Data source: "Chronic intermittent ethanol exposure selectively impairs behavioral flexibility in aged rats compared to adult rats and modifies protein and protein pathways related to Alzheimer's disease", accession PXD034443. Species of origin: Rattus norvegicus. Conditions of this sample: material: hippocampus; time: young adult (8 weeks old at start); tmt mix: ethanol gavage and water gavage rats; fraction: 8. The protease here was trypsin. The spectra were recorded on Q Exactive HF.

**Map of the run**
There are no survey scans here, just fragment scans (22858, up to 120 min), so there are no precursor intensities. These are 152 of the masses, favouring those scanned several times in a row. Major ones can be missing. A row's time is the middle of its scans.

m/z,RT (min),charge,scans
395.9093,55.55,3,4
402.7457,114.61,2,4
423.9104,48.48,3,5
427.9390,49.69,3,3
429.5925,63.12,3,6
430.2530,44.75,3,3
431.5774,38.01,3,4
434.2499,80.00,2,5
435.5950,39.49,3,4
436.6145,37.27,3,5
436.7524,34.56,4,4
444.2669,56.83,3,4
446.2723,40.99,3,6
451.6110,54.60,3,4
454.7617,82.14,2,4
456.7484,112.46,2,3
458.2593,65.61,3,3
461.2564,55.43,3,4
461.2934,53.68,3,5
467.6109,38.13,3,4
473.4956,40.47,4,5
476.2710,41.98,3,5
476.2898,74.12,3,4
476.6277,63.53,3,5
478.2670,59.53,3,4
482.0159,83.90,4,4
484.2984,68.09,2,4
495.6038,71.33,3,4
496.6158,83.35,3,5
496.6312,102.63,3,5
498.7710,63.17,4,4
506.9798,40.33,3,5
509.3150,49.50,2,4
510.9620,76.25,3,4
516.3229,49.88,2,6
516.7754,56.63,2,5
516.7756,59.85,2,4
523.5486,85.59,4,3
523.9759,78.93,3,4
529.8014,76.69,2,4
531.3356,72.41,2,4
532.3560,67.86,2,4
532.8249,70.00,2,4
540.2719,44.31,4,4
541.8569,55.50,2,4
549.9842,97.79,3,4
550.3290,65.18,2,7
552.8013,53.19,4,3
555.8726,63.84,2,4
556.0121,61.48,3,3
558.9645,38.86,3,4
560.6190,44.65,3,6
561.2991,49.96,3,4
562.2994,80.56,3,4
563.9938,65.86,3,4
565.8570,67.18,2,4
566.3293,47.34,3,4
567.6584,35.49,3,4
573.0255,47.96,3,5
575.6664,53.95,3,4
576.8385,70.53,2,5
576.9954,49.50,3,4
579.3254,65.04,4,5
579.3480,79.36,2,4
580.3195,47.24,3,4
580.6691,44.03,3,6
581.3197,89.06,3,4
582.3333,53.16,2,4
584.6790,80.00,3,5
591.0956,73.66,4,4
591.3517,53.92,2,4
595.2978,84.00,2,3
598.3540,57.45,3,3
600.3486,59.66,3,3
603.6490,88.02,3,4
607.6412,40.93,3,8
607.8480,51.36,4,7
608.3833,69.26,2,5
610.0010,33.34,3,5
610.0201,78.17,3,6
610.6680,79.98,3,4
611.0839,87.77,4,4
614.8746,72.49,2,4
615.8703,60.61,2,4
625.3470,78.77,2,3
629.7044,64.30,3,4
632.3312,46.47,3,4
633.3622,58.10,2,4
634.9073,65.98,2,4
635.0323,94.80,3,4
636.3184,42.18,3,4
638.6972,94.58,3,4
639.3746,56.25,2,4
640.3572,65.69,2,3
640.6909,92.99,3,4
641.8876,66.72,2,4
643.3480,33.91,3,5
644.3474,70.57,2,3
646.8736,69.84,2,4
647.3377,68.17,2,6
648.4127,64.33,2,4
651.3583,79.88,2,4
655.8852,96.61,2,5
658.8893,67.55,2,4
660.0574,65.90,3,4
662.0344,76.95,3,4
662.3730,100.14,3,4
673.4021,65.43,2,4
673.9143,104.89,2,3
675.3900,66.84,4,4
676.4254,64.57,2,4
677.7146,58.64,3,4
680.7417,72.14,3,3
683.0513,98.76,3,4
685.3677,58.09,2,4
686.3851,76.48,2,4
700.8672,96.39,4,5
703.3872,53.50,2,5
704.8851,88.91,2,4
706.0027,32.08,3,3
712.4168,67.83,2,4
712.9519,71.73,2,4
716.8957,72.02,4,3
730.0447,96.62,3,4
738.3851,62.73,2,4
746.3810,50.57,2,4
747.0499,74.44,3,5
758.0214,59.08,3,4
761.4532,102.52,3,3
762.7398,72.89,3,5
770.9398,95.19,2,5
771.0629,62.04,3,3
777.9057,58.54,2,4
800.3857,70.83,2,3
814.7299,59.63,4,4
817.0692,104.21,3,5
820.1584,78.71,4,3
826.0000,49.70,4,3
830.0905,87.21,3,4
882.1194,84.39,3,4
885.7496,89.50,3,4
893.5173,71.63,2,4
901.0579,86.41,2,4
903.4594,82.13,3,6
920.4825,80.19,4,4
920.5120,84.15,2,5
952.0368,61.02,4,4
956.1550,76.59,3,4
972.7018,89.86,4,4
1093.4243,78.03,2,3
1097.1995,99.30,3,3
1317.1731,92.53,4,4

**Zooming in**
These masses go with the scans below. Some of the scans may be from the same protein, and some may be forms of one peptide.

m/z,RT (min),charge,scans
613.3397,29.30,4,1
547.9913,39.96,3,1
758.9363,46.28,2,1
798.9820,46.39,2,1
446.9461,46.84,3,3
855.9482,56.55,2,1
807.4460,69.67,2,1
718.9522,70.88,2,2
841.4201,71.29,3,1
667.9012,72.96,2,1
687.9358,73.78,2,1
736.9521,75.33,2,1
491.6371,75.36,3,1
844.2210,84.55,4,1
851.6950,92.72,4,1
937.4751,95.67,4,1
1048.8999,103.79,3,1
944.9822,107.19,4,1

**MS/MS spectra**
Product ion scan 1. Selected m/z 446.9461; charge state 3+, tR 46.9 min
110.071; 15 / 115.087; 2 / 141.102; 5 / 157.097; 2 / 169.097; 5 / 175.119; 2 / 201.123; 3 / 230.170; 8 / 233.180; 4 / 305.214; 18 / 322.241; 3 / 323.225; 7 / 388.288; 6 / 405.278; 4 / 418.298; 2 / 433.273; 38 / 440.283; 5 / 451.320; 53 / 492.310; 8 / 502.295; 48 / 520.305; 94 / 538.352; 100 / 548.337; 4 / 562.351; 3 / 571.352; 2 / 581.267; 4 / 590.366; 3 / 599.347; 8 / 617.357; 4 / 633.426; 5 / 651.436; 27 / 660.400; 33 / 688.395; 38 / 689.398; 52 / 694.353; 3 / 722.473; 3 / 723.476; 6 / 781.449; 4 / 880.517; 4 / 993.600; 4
Plausible peptides:
* [+304.2071]-QSPALSK[+304.2071] (secure, 99%)
Fragment annotation:
mz,ion
451.320,y1
538.352,y2
651.436,y3
722.473,y4
433.273,b1
520.305,b2
617.357,b3
688.395,b4
633.426,y3-H2O
502.295,b2-H2O
599.347,b3-H2O
405.278,a1
492.310,a2
660.400,a4
141.102,int PA-CO
169.097,int PA
201.123,int LS
305.214,whole tag

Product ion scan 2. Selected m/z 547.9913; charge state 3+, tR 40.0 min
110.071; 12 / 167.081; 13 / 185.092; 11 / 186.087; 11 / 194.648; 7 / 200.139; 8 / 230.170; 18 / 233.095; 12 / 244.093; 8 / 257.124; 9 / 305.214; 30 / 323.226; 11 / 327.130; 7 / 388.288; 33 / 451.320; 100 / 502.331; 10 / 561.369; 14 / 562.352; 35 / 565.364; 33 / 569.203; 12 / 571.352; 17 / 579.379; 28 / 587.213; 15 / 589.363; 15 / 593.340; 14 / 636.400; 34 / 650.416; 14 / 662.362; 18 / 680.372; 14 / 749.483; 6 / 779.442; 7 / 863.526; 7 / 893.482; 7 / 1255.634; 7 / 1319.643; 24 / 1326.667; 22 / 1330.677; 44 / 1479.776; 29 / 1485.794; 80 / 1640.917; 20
Plausible peptides:
* K[+304.2071]C[+57.0215]SVNLANK[+304.2071] (probable, 95%)
Fragment annotation:
mz,ion
451.320,y1
565.364,y2
636.400,y3
749.483,y4
863.526,y5
593.340,b2
680.372,b3
779.442,b4
893.482,b5
662.362,b3-H2O
305.214,whole tag

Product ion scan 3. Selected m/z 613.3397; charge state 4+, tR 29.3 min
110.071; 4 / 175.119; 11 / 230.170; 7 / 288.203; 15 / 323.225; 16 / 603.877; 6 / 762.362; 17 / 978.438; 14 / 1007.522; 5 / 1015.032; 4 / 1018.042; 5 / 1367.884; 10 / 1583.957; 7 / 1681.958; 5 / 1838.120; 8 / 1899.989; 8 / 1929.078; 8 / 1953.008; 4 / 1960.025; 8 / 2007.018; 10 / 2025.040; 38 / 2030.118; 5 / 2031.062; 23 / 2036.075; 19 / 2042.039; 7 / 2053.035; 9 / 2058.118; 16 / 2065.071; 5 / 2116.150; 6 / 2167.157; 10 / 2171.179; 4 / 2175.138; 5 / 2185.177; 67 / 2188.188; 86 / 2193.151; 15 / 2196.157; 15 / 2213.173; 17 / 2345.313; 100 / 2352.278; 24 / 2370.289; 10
Plausible peptides: not identified

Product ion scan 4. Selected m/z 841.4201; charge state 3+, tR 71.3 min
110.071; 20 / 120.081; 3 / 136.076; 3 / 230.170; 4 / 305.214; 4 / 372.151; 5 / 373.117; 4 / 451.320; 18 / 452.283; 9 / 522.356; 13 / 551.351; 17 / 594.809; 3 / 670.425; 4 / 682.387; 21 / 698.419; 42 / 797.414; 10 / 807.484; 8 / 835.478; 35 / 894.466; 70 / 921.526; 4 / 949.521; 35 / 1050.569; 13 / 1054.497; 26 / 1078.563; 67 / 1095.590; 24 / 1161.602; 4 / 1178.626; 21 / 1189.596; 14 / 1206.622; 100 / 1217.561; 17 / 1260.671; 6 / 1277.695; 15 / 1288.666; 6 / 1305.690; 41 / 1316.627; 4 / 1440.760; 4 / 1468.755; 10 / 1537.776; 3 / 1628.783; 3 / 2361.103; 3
Plausible peptides:
* [+304.2071]-FVFHNEQVYC[+57.0215]PDC[+57.0215]AK[+304.2071] (secure, 99%)
Fragment annotation:
mz,ion
451.320,y1
522.356,y2
682.387,y3
797.414,y4
894.466,y5
1054.497,y6
1217.561,y7
1316.627,y8
452.283,b1
551.351,b2
698.419,b3
835.478,b4
949.521,b5
1078.563,b6
1206.622,b7
1305.690,b8
1468.755,b9
1628.783,b10
1189.596,b7-NH3
594.809,b7-H2O 2+
1288.666,b8-NH3
670.425,a3
807.484,a4
921.526,a5
1050.569,a6
1178.626,a7
1277.695,a8
1440.760,a9
372.151,int NEQ
373.117,int C[+57.0215]PD
110.071,Imm-H
120.081,Imm-F
136.076,Imm-Y
305.214,whole tag

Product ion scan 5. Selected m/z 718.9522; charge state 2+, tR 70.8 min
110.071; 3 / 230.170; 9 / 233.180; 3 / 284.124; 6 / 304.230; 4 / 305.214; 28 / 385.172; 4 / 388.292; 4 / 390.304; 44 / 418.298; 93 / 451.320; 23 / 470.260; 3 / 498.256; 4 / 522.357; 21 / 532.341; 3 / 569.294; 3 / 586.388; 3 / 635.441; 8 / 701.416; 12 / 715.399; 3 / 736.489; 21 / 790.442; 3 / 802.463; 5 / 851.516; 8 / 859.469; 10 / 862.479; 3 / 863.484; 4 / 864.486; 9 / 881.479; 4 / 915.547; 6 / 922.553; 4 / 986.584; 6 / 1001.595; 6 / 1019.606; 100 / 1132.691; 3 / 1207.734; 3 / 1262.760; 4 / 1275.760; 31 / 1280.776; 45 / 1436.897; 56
Plausible peptides:
* [+304.2071]-IPADTLAK[+304.2071] (secure, 99%)
Fragment annotation:
mz,ion
451.320,y1
522.357,y2
635.441,y3
736.489,y4
851.516,y5
922.553,y6
1019.606,y7
418.298,b1
586.388,b3
701.416,b4
802.463,b5
915.547,b6
986.584,b7
1001.595,y7-H2O
390.304,a1
1436.897,precursor
284.124,int PAD
385.172,int PADT
498.256,int PADTL
569.294,int PADTLA
305.214,whole tag

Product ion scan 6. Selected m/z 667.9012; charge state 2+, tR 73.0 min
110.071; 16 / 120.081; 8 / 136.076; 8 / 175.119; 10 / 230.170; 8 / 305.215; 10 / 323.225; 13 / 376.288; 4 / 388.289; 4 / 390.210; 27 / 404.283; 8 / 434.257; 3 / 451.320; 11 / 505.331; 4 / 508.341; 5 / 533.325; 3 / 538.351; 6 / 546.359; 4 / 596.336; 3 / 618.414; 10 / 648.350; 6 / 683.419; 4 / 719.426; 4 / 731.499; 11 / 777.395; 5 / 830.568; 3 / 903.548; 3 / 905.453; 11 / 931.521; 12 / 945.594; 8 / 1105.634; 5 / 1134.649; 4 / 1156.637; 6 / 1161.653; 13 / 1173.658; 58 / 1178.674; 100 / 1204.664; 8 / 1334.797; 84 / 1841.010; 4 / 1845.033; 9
Plausible peptides:
* [+304.2071]-VTLIVDNTR (secure, 99%)
Fragment annotation:
mz,ion
175.119,y1
390.210,y3
931.521,y8
404.283,b1
505.331,b2
618.414,b3
731.499,b4
830.568,b5
945.594,b6
376.288,a1
1334.797,precursor
305.215,whole tag

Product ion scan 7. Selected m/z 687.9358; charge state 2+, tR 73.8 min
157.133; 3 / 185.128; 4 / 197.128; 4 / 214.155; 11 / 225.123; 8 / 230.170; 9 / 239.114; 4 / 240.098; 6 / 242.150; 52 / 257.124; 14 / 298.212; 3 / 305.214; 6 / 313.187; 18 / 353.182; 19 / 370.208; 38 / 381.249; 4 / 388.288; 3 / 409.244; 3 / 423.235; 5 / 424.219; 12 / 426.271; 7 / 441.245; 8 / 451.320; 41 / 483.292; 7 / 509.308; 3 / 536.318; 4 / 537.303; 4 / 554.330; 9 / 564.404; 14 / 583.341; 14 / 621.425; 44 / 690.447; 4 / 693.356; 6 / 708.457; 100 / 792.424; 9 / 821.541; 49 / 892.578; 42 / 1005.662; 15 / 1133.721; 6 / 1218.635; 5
Plausible peptides:
* IQQLAISGLK[+304.2071] (secure, 99%)
Fragment annotation:
mz,ion
451.320,y1
564.404,y2
621.425,y3
708.457,y4
821.541,y5
892.578,y6
1005.662,y7
1133.721,y8
242.150,b2
370.208,b3
483.292,b4
554.330,b5
690.447,y4-H2O
225.123,b2-NH3
353.182,b3-NH3
536.318,b5-H2O
537.303,b5-NH3
214.155,a2
157.133,int LA-CO
185.128,int LA
257.124,int QQ
298.212,int LAI
313.187,int QLA
426.271,int QLAI
441.245,int QQLA
305.214,whole tag

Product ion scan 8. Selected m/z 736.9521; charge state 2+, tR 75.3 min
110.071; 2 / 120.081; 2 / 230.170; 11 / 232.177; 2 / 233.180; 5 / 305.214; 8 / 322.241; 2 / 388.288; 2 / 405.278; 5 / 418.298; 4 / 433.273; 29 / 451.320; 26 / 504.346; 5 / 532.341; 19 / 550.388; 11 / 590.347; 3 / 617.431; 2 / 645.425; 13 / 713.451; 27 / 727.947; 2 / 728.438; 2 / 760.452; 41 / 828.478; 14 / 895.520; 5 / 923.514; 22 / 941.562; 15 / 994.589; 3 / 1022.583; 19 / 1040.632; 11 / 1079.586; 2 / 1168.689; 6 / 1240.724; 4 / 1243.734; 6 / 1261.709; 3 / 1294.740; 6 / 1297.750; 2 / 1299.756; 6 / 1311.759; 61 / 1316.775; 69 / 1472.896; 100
Plausible peptides:
* [+304.2071]-QVLDYVK[+304.2071] (secure, 99%)
Fragment annotation:
mz,ion
451.320,y1
550.388,y2
713.451,y3
828.478,y4
941.562,y5
1040.632,y6
433.273,b1
532.341,b2
645.425,b3
760.452,b4
923.514,b5
1022.583,b6
405.278,a1
504.346,a2
617.431,a3
895.520,a5
994.589,a6
727.947,precursor-H2O 2+
728.438,precursor-NH3 2+
1472.896,precursor
305.214,whole tag

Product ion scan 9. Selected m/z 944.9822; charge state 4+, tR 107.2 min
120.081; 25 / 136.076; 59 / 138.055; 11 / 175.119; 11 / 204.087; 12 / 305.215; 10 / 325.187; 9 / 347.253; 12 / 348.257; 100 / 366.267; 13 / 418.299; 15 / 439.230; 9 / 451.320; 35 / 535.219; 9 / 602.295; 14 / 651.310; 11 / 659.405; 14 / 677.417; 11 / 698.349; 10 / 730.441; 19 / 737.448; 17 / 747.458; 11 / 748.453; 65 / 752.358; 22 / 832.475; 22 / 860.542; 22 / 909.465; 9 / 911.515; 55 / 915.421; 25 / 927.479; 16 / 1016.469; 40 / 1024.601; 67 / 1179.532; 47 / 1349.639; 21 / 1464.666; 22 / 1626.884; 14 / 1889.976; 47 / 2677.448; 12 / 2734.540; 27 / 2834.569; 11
Plausible peptides:
* [+304.2071]-IATSAYIPLNNYLVFNDVDGLYTYTFEAER (probable, 90%)
Fragment annotation:
mz,ion
175.119,y1
651.310,y5
752.358,y6
915.421,y7
1016.469,y8
1179.532,y9
1349.639,y11
1464.666,y12
418.299,b1
677.417,b4
748.453,b5
911.515,b6
1024.601,b7
659.405,b4-H2O
730.441,b5-H2O
325.187,int PLN
439.230,int PLNN
602.295,int PLNNY
120.081,Imm-F
136.076,Imm-Y
305.215,whole tag

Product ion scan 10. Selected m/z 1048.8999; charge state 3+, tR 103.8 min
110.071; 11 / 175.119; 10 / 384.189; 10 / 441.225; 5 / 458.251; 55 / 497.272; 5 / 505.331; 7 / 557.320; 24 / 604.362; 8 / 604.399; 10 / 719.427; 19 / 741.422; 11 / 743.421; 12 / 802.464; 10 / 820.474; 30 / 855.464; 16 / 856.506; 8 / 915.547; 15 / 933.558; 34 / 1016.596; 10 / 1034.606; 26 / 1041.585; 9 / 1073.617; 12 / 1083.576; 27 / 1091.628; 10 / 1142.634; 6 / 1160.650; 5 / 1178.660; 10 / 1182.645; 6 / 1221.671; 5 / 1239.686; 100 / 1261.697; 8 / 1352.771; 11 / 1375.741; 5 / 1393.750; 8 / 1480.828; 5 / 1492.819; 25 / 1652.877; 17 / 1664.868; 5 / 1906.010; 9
Plausible peptides:
* [+304.2071]-TVVN[+0.9840]TITGSTNVGDQLPTGQLSVVPWR (secure, 99%)
Fragment annotation:
mz,ion
175.119,y1
458.251,y3
557.320,y4
743.421,y6
856.506,y7
1041.585,y9
1142.634,y10
1239.686,y11
1352.771,y12
1480.828,y13
1652.877,y15
505.331,b2
604.399,b3
719.427,b4
820.474,b5
933.558,b6
1034.606,b7
1091.628,b8
1178.660,b9
1393.750,b11
1492.819,b12
1664.868,b14
1906.010,b16
441.225,y3-NH3
1221.671,y11-H2O
802.464,b5-H2O
915.547,b6-H2O
1016.596,b7-H2O
1073.617,b8-H2O
1160.650,b9-H2O
1261.697,b10-H2O
1375.741,b11-H2O
384.189,int PTGQ
497.272,int PTGQL

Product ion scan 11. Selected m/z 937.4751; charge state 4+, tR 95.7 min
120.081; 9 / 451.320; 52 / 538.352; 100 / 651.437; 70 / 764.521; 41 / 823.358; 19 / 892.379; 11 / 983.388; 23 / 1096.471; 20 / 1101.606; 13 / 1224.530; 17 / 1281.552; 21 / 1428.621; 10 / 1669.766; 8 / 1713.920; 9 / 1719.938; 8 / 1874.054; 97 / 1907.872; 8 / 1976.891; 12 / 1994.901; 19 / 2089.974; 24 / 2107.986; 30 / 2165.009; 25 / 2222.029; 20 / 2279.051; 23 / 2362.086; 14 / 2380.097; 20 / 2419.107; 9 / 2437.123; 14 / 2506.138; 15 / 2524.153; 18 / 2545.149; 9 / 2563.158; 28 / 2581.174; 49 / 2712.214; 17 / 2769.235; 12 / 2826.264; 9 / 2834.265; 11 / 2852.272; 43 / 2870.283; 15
Plausible peptides:
* [+304.2071]-ENC[+57.0215]DC[+57.0215]LQGFQLTHSLGGGTGSGMGTLLISK[+304.2071] (secure, 99%)
Fragment annotation:
mz,ion
451.320,y1
538.352,y2
651.437,y3
764.521,y4
823.358,b4
983.388,b5
1096.471,b6
1224.530,b7
1281.552,b8
1428.621,b9
1669.766,b11
1907.872,b13
1994.901,b14
2107.986,b15
2165.009,b16
2222.029,b17
2279.051,b18
2380.097,b19
2437.123,b20
2524.153,b21
2581.174,b22
2712.214,b23
2769.235,b24
2870.283,b25
1976.891,b14-H2O
2089.974,b15-H2O
2362.086,b19-H2O
2419.107,b20-H2O
2506.138,b21-H2O
2563.158,b22-H2O
2852.272,b25-H2O
120.081,Imm-F

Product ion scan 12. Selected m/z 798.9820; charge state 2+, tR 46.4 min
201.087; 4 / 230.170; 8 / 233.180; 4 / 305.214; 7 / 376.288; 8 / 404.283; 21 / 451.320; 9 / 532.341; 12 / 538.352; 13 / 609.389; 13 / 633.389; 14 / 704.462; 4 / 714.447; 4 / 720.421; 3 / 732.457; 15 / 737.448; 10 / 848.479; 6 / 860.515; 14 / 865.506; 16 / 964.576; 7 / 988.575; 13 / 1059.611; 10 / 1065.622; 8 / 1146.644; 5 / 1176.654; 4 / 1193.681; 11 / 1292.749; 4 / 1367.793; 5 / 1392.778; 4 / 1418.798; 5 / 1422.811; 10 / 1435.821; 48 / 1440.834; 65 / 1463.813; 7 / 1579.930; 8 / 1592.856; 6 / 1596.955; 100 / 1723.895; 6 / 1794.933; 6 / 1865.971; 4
Plausible peptides:
* [+304.2071]-VQTVQQASK[+304.2071] (secure, 99%)
Fragment annotation:
mz,ion
451.320,y1
538.352,y2
609.389,y3
737.448,y4
865.506,y5
964.576,y6
1065.622,y7
1193.681,y8
404.283,b1
532.341,b2
633.389,b3
732.457,b4
860.515,b5
988.575,b6
1059.611,b7
1146.644,b8
720.421,y4-NH3
848.479,y5-NH3
1176.654,y8-NH3
714.447,b4-H2O
376.288,a1
704.462,a4
1596.955,precursor
305.214,whole tag

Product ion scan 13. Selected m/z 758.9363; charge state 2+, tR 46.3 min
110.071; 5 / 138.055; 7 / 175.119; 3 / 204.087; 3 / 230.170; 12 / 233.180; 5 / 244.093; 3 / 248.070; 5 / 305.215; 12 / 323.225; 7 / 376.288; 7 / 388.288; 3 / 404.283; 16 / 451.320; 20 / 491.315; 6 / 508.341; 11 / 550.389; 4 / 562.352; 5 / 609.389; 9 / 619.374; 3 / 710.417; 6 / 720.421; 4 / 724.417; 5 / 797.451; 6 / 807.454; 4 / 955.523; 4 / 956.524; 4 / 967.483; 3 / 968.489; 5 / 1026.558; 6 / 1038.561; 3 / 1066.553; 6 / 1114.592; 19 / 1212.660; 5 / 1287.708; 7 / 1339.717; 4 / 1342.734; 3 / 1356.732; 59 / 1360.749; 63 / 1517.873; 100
Plausible peptides:
* [+304.2071]-VSAGTSC[+57.0215]VK[+304.2071] (secure, 99%)
Fragment annotation:
mz,ion
451.320,y1
550.389,y2
710.417,y3
797.451,y4
955.523,y6
1026.558,y7
404.283,b1
491.315,b2
562.352,b3
619.374,b4
720.421,b5
807.454,b6
967.483,b7
1066.553,b8
376.288,a1
1038.561,a8
305.215,whole tag
956.524,y6 M+1

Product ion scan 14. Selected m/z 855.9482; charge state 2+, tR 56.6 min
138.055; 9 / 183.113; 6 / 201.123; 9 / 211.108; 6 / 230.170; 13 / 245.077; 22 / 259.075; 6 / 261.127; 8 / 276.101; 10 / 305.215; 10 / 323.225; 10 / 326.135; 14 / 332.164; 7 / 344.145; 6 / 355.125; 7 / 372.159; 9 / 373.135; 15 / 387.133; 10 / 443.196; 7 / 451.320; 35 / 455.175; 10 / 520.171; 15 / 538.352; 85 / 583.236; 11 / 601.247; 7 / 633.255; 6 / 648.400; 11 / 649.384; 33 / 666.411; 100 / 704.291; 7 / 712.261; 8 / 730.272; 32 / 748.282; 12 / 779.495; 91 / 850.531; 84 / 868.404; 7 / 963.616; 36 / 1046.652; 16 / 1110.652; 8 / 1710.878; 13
Plausible peptides:
* EVDEQM[+15.9949]LAIQSK[+304.2071] (secure, 99%)
Fragment annotation:
mz,ion
451.320,y1
538.352,y2
666.411,y3
779.495,y4
850.531,y5
963.616,y6
1110.652,y7
344.145,b3
601.247,b5
748.282,b6
648.400,y3-H2O
649.384,y3-NH3
1046.652,y7-CH4SO
211.108,b2-H2O
326.135,b3-H2O
455.175,b4-H2O
583.236,b5-H2O
730.272,b6-H2O
868.404,b8-CH4SO
201.123,a2
245.077,int DE
261.127,int M[+15.9949]L
276.101,int QM[+15.9949]
332.164,int M[+15.9949]LA
355.125,int DEQ-H2O
373.135,int DEQ
520.171,int DEQM[+15.9949]
305.215,whole tag

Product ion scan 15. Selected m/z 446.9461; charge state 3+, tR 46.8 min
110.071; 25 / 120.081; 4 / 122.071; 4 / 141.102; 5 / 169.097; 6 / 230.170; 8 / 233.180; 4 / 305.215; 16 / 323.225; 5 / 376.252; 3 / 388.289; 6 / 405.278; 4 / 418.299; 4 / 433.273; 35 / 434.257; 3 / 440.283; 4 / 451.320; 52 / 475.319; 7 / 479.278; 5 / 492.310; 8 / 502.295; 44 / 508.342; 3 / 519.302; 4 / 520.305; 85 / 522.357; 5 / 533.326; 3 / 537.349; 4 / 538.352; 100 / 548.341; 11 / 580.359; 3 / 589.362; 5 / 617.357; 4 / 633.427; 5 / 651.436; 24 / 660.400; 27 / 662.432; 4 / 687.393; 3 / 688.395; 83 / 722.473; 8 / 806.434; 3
Same precursor as scan 1 and at about the same time. Shared peaks include that scan's b1, b2, b3, b4, y1, y2, y3 and y4.
Plausible peptides:
* [+304.2071]-QSPALSK[+304.2071] (secure, 99%)
Fragment annotation:
mz,ion
451.320,y1
538.352,y2
651.436,y3
722.473,y4
433.273,b1
520.305,b2
617.357,b3
688.395,b4
633.427,y3-H2O
502.295,b2-H2O
405.278,a1
492.310,a2
589.362,a3
660.400,a4
141.102,int PA-CO
169.097,int PA
305.215,whole tag

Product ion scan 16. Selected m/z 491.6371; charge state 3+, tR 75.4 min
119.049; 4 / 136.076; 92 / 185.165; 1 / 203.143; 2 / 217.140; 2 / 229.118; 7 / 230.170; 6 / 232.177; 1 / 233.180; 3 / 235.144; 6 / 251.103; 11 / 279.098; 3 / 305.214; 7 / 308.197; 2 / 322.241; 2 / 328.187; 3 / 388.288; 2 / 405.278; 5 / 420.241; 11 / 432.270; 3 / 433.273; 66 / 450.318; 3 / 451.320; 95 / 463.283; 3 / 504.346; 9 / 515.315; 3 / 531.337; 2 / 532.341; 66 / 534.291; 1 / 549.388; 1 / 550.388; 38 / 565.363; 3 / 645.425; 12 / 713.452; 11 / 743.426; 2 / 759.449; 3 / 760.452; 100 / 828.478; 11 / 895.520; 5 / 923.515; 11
The same neutral mass as scan 8, at another charge and at about the same time. Shared peaks include scan 8's b2, b3, b4, b5, y1, y2, y3 and y4.
Plausible peptides:
* [+304.2071]-QVLDYVK[+304.2071] (secure, 99%)
Fragment annotation:
mz,ion
451.320,y1
550.388,y2
713.452,y3
828.478,y4
433.273,b1
532.341,b2
645.425,b3
760.452,b4
923.515,b5
515.315,b2-NH3
743.426,b4-NH3
405.278,a1
504.346,a2
895.520,a5
229.118,int LD
251.103,int DY-CO
279.098,int DY
328.187,int VLD
136.076,Imm-Y
305.214,whole tag

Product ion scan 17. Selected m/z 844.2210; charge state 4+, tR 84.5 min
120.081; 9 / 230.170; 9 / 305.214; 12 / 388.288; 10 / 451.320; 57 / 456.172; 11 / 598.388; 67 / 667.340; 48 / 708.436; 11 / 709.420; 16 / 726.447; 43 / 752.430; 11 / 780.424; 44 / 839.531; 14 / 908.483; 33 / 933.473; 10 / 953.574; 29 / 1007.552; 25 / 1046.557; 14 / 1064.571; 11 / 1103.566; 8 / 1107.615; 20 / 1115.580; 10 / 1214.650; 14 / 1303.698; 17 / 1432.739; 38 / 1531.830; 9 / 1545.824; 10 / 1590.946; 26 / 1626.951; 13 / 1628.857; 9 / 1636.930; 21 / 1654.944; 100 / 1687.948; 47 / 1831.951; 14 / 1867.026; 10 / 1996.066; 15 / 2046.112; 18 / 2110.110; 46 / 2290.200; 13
Plausible peptides:
* [+304.2071]-GTM[+15.9949]GLQVGASK[+304.2071]PDENPTINLQFK[+304.2071] (secure, 99%)
Fragment annotation:
mz,ion
451.320,y1
598.388,y2
726.447,y3
839.531,y4
953.574,y5
667.340,b4
780.424,b5
908.483,b6
1007.552,b7
1064.571,b8
1654.944,b11
1867.026,b13
1996.066,b14
2110.110,b15
708.436,y3-H2O
709.420,y3-NH3
1046.557,b8-H2O
1590.946,b11-CH4SO
1636.930,b11-H2O
2046.112,b15-CH4SO
2290.200,b17-H2O
752.430,a5
1626.951,a11
456.172,int PDEN
120.081,Imm-F
305.214,whole tag

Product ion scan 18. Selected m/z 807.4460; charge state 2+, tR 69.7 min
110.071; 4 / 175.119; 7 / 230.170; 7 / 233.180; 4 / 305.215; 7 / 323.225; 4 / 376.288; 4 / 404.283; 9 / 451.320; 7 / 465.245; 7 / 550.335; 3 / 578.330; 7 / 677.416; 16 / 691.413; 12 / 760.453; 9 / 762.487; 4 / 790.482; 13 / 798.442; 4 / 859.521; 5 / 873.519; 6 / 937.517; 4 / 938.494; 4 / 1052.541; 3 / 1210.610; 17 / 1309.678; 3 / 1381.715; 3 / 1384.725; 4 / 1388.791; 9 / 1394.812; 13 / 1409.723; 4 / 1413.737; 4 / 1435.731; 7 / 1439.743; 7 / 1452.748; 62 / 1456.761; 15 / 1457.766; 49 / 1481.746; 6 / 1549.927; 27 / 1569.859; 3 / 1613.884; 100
Plausible peptides:
* [+304.2071]-VSATMSGVTTSLR (favoured, 75%)
* another sequence or form (outside chance, 25%)
Fragment annotation:
mz,ion
175.119,y1
1052.541,y10
1210.610,y12
404.283,b1
938.494,b7
376.288,a1
798.442,precursor-H2O 2+
1613.884,precursor
305.215,whole tag

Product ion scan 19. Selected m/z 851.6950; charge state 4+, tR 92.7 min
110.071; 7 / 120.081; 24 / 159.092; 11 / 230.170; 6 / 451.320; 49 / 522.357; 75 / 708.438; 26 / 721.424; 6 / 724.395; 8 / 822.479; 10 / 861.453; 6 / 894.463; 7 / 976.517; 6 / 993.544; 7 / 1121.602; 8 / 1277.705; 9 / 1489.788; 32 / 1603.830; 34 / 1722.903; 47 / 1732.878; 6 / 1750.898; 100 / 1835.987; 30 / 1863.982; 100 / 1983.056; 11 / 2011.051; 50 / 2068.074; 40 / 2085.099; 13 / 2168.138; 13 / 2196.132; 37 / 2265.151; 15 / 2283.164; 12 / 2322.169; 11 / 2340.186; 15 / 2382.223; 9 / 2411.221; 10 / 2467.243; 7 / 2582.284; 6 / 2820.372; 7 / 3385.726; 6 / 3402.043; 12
Plausible peptides:
* [+304.2071]-SGAFGHLFRPDNFIFGQSGAGNNWAK[+304.2071] (secure, 99%)
Fragment annotation:
mz,ion
451.320,y1
522.357,y2
708.438,y3
822.479,y4
993.544,y6
724.395,b5
861.453,b6
1121.602,b8
1277.705,b9
1489.788,b11
1603.830,b12
1750.898,b13
1863.982,b14
2011.051,b15
2068.074,b16
2196.132,b17
2283.164,b18
2340.186,b19
2411.221,b20
2582.284,b22
976.517,y6-NH3
1732.878,b13-H2O
2265.151,b18-H2O
2322.169,b19-H2O
1722.903,a13
1835.987,a14
1983.056,a15
2168.138,a17
110.071,Imm-H
120.081,Imm-F
159.092,Imm-W

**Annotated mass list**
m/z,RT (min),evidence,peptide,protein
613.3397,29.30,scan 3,not assigned,-
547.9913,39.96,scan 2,K[+304.2071]C[+57.0215]SVNLANK[+304.2071],Fhl1
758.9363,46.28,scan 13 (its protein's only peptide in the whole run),[+304.2071]-VSAGTSC[+57.0215]VK[+304.2071],Mtfmt (rests on one peptide)
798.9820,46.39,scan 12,[+304.2071]-VQTVQQASK[+304.2071],Lxn
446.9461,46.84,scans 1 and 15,[+304.2071]-QSPALSK[+304.2071],Farp1
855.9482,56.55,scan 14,EVDEQM[+15.9949]LAIQSK[+304.2071],Tubb3
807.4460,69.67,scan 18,[+304.2071]-VSATMSGVTTSLR (uncertain),"Tubb3, if the peptide is right"
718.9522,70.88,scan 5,[+304.2071]-IPADTLAK[+304.2071],Acad9
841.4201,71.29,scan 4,[+304.2071]-FVFHNEQVYC[+57.0215]PDC[+57.0215]AK[+304.2071],Fhl1
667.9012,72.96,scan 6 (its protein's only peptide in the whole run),[+304.2071]-VTLIVDNTR,Btbd10 (rests on one peptide)
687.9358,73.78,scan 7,IQQLAISGLK[+304.2071],Ap3m2 (or a close relative)
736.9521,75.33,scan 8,[+304.2071]-QVLDYVK[+304.2071],Farp1
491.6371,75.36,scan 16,[+304.2071]-QVLDYVK[+304.2071],Farp1
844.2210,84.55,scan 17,[+304.2071]-GTM[+15.9949]GLQVGASK[+304.2071]PDENPTINLQFK[+304.2071],Ap3m2
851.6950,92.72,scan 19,[+304.2071]-SGAFGHLFRPDNFIFGQSGAGNNWAK[+304.2071],Tubb3
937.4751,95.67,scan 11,[+304.2071]-ENC[+57.0215]DC[+57.0215]LQGFQLTHSLGGGTGSGMGTLLISK[+304.2071],Tubb3
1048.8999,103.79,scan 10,[+304.2071]-TVVN[+0.9840]TITGSTNVGDQLPTGQLSVVPWR,Ap3m2
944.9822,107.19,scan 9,[+304.2071]-IATSAYIPLNNYLVFNDVDGLYTYTFEAER,Uba3

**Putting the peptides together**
- Scans 1, 8, 15 and 16: 2 peptides of FERM, ARHGEF and pleckstrin domain-containing protein 1 (Farp1, F1LYQ8). These scans cover residues 346-352 and 426-432 of its 1049 residues.
- Scans 2 and 4: 2 peptides of Four and a half LIM domains protein 1 (Fhl1, Q9WUH4). These scans cover residues 254-262 and 264-278 of its 280 residues.
- Scans 7, 10 and 17: 3 peptides of AP-3 complex subunit mu-2 (Ap3m2, P53678). These scans cover residues 142-168 and 356-388 of its 418 residues. 1 of the peptides could also come from a close relative.
- Scans 11, 14 and 19: 3 peptides of Tubulin beta-3 chain (Tubb3, Q4QRB4). These scans cover residues 78-103, 125-154 and 325-336 of its 450 residues. Scan 18 may belong here too.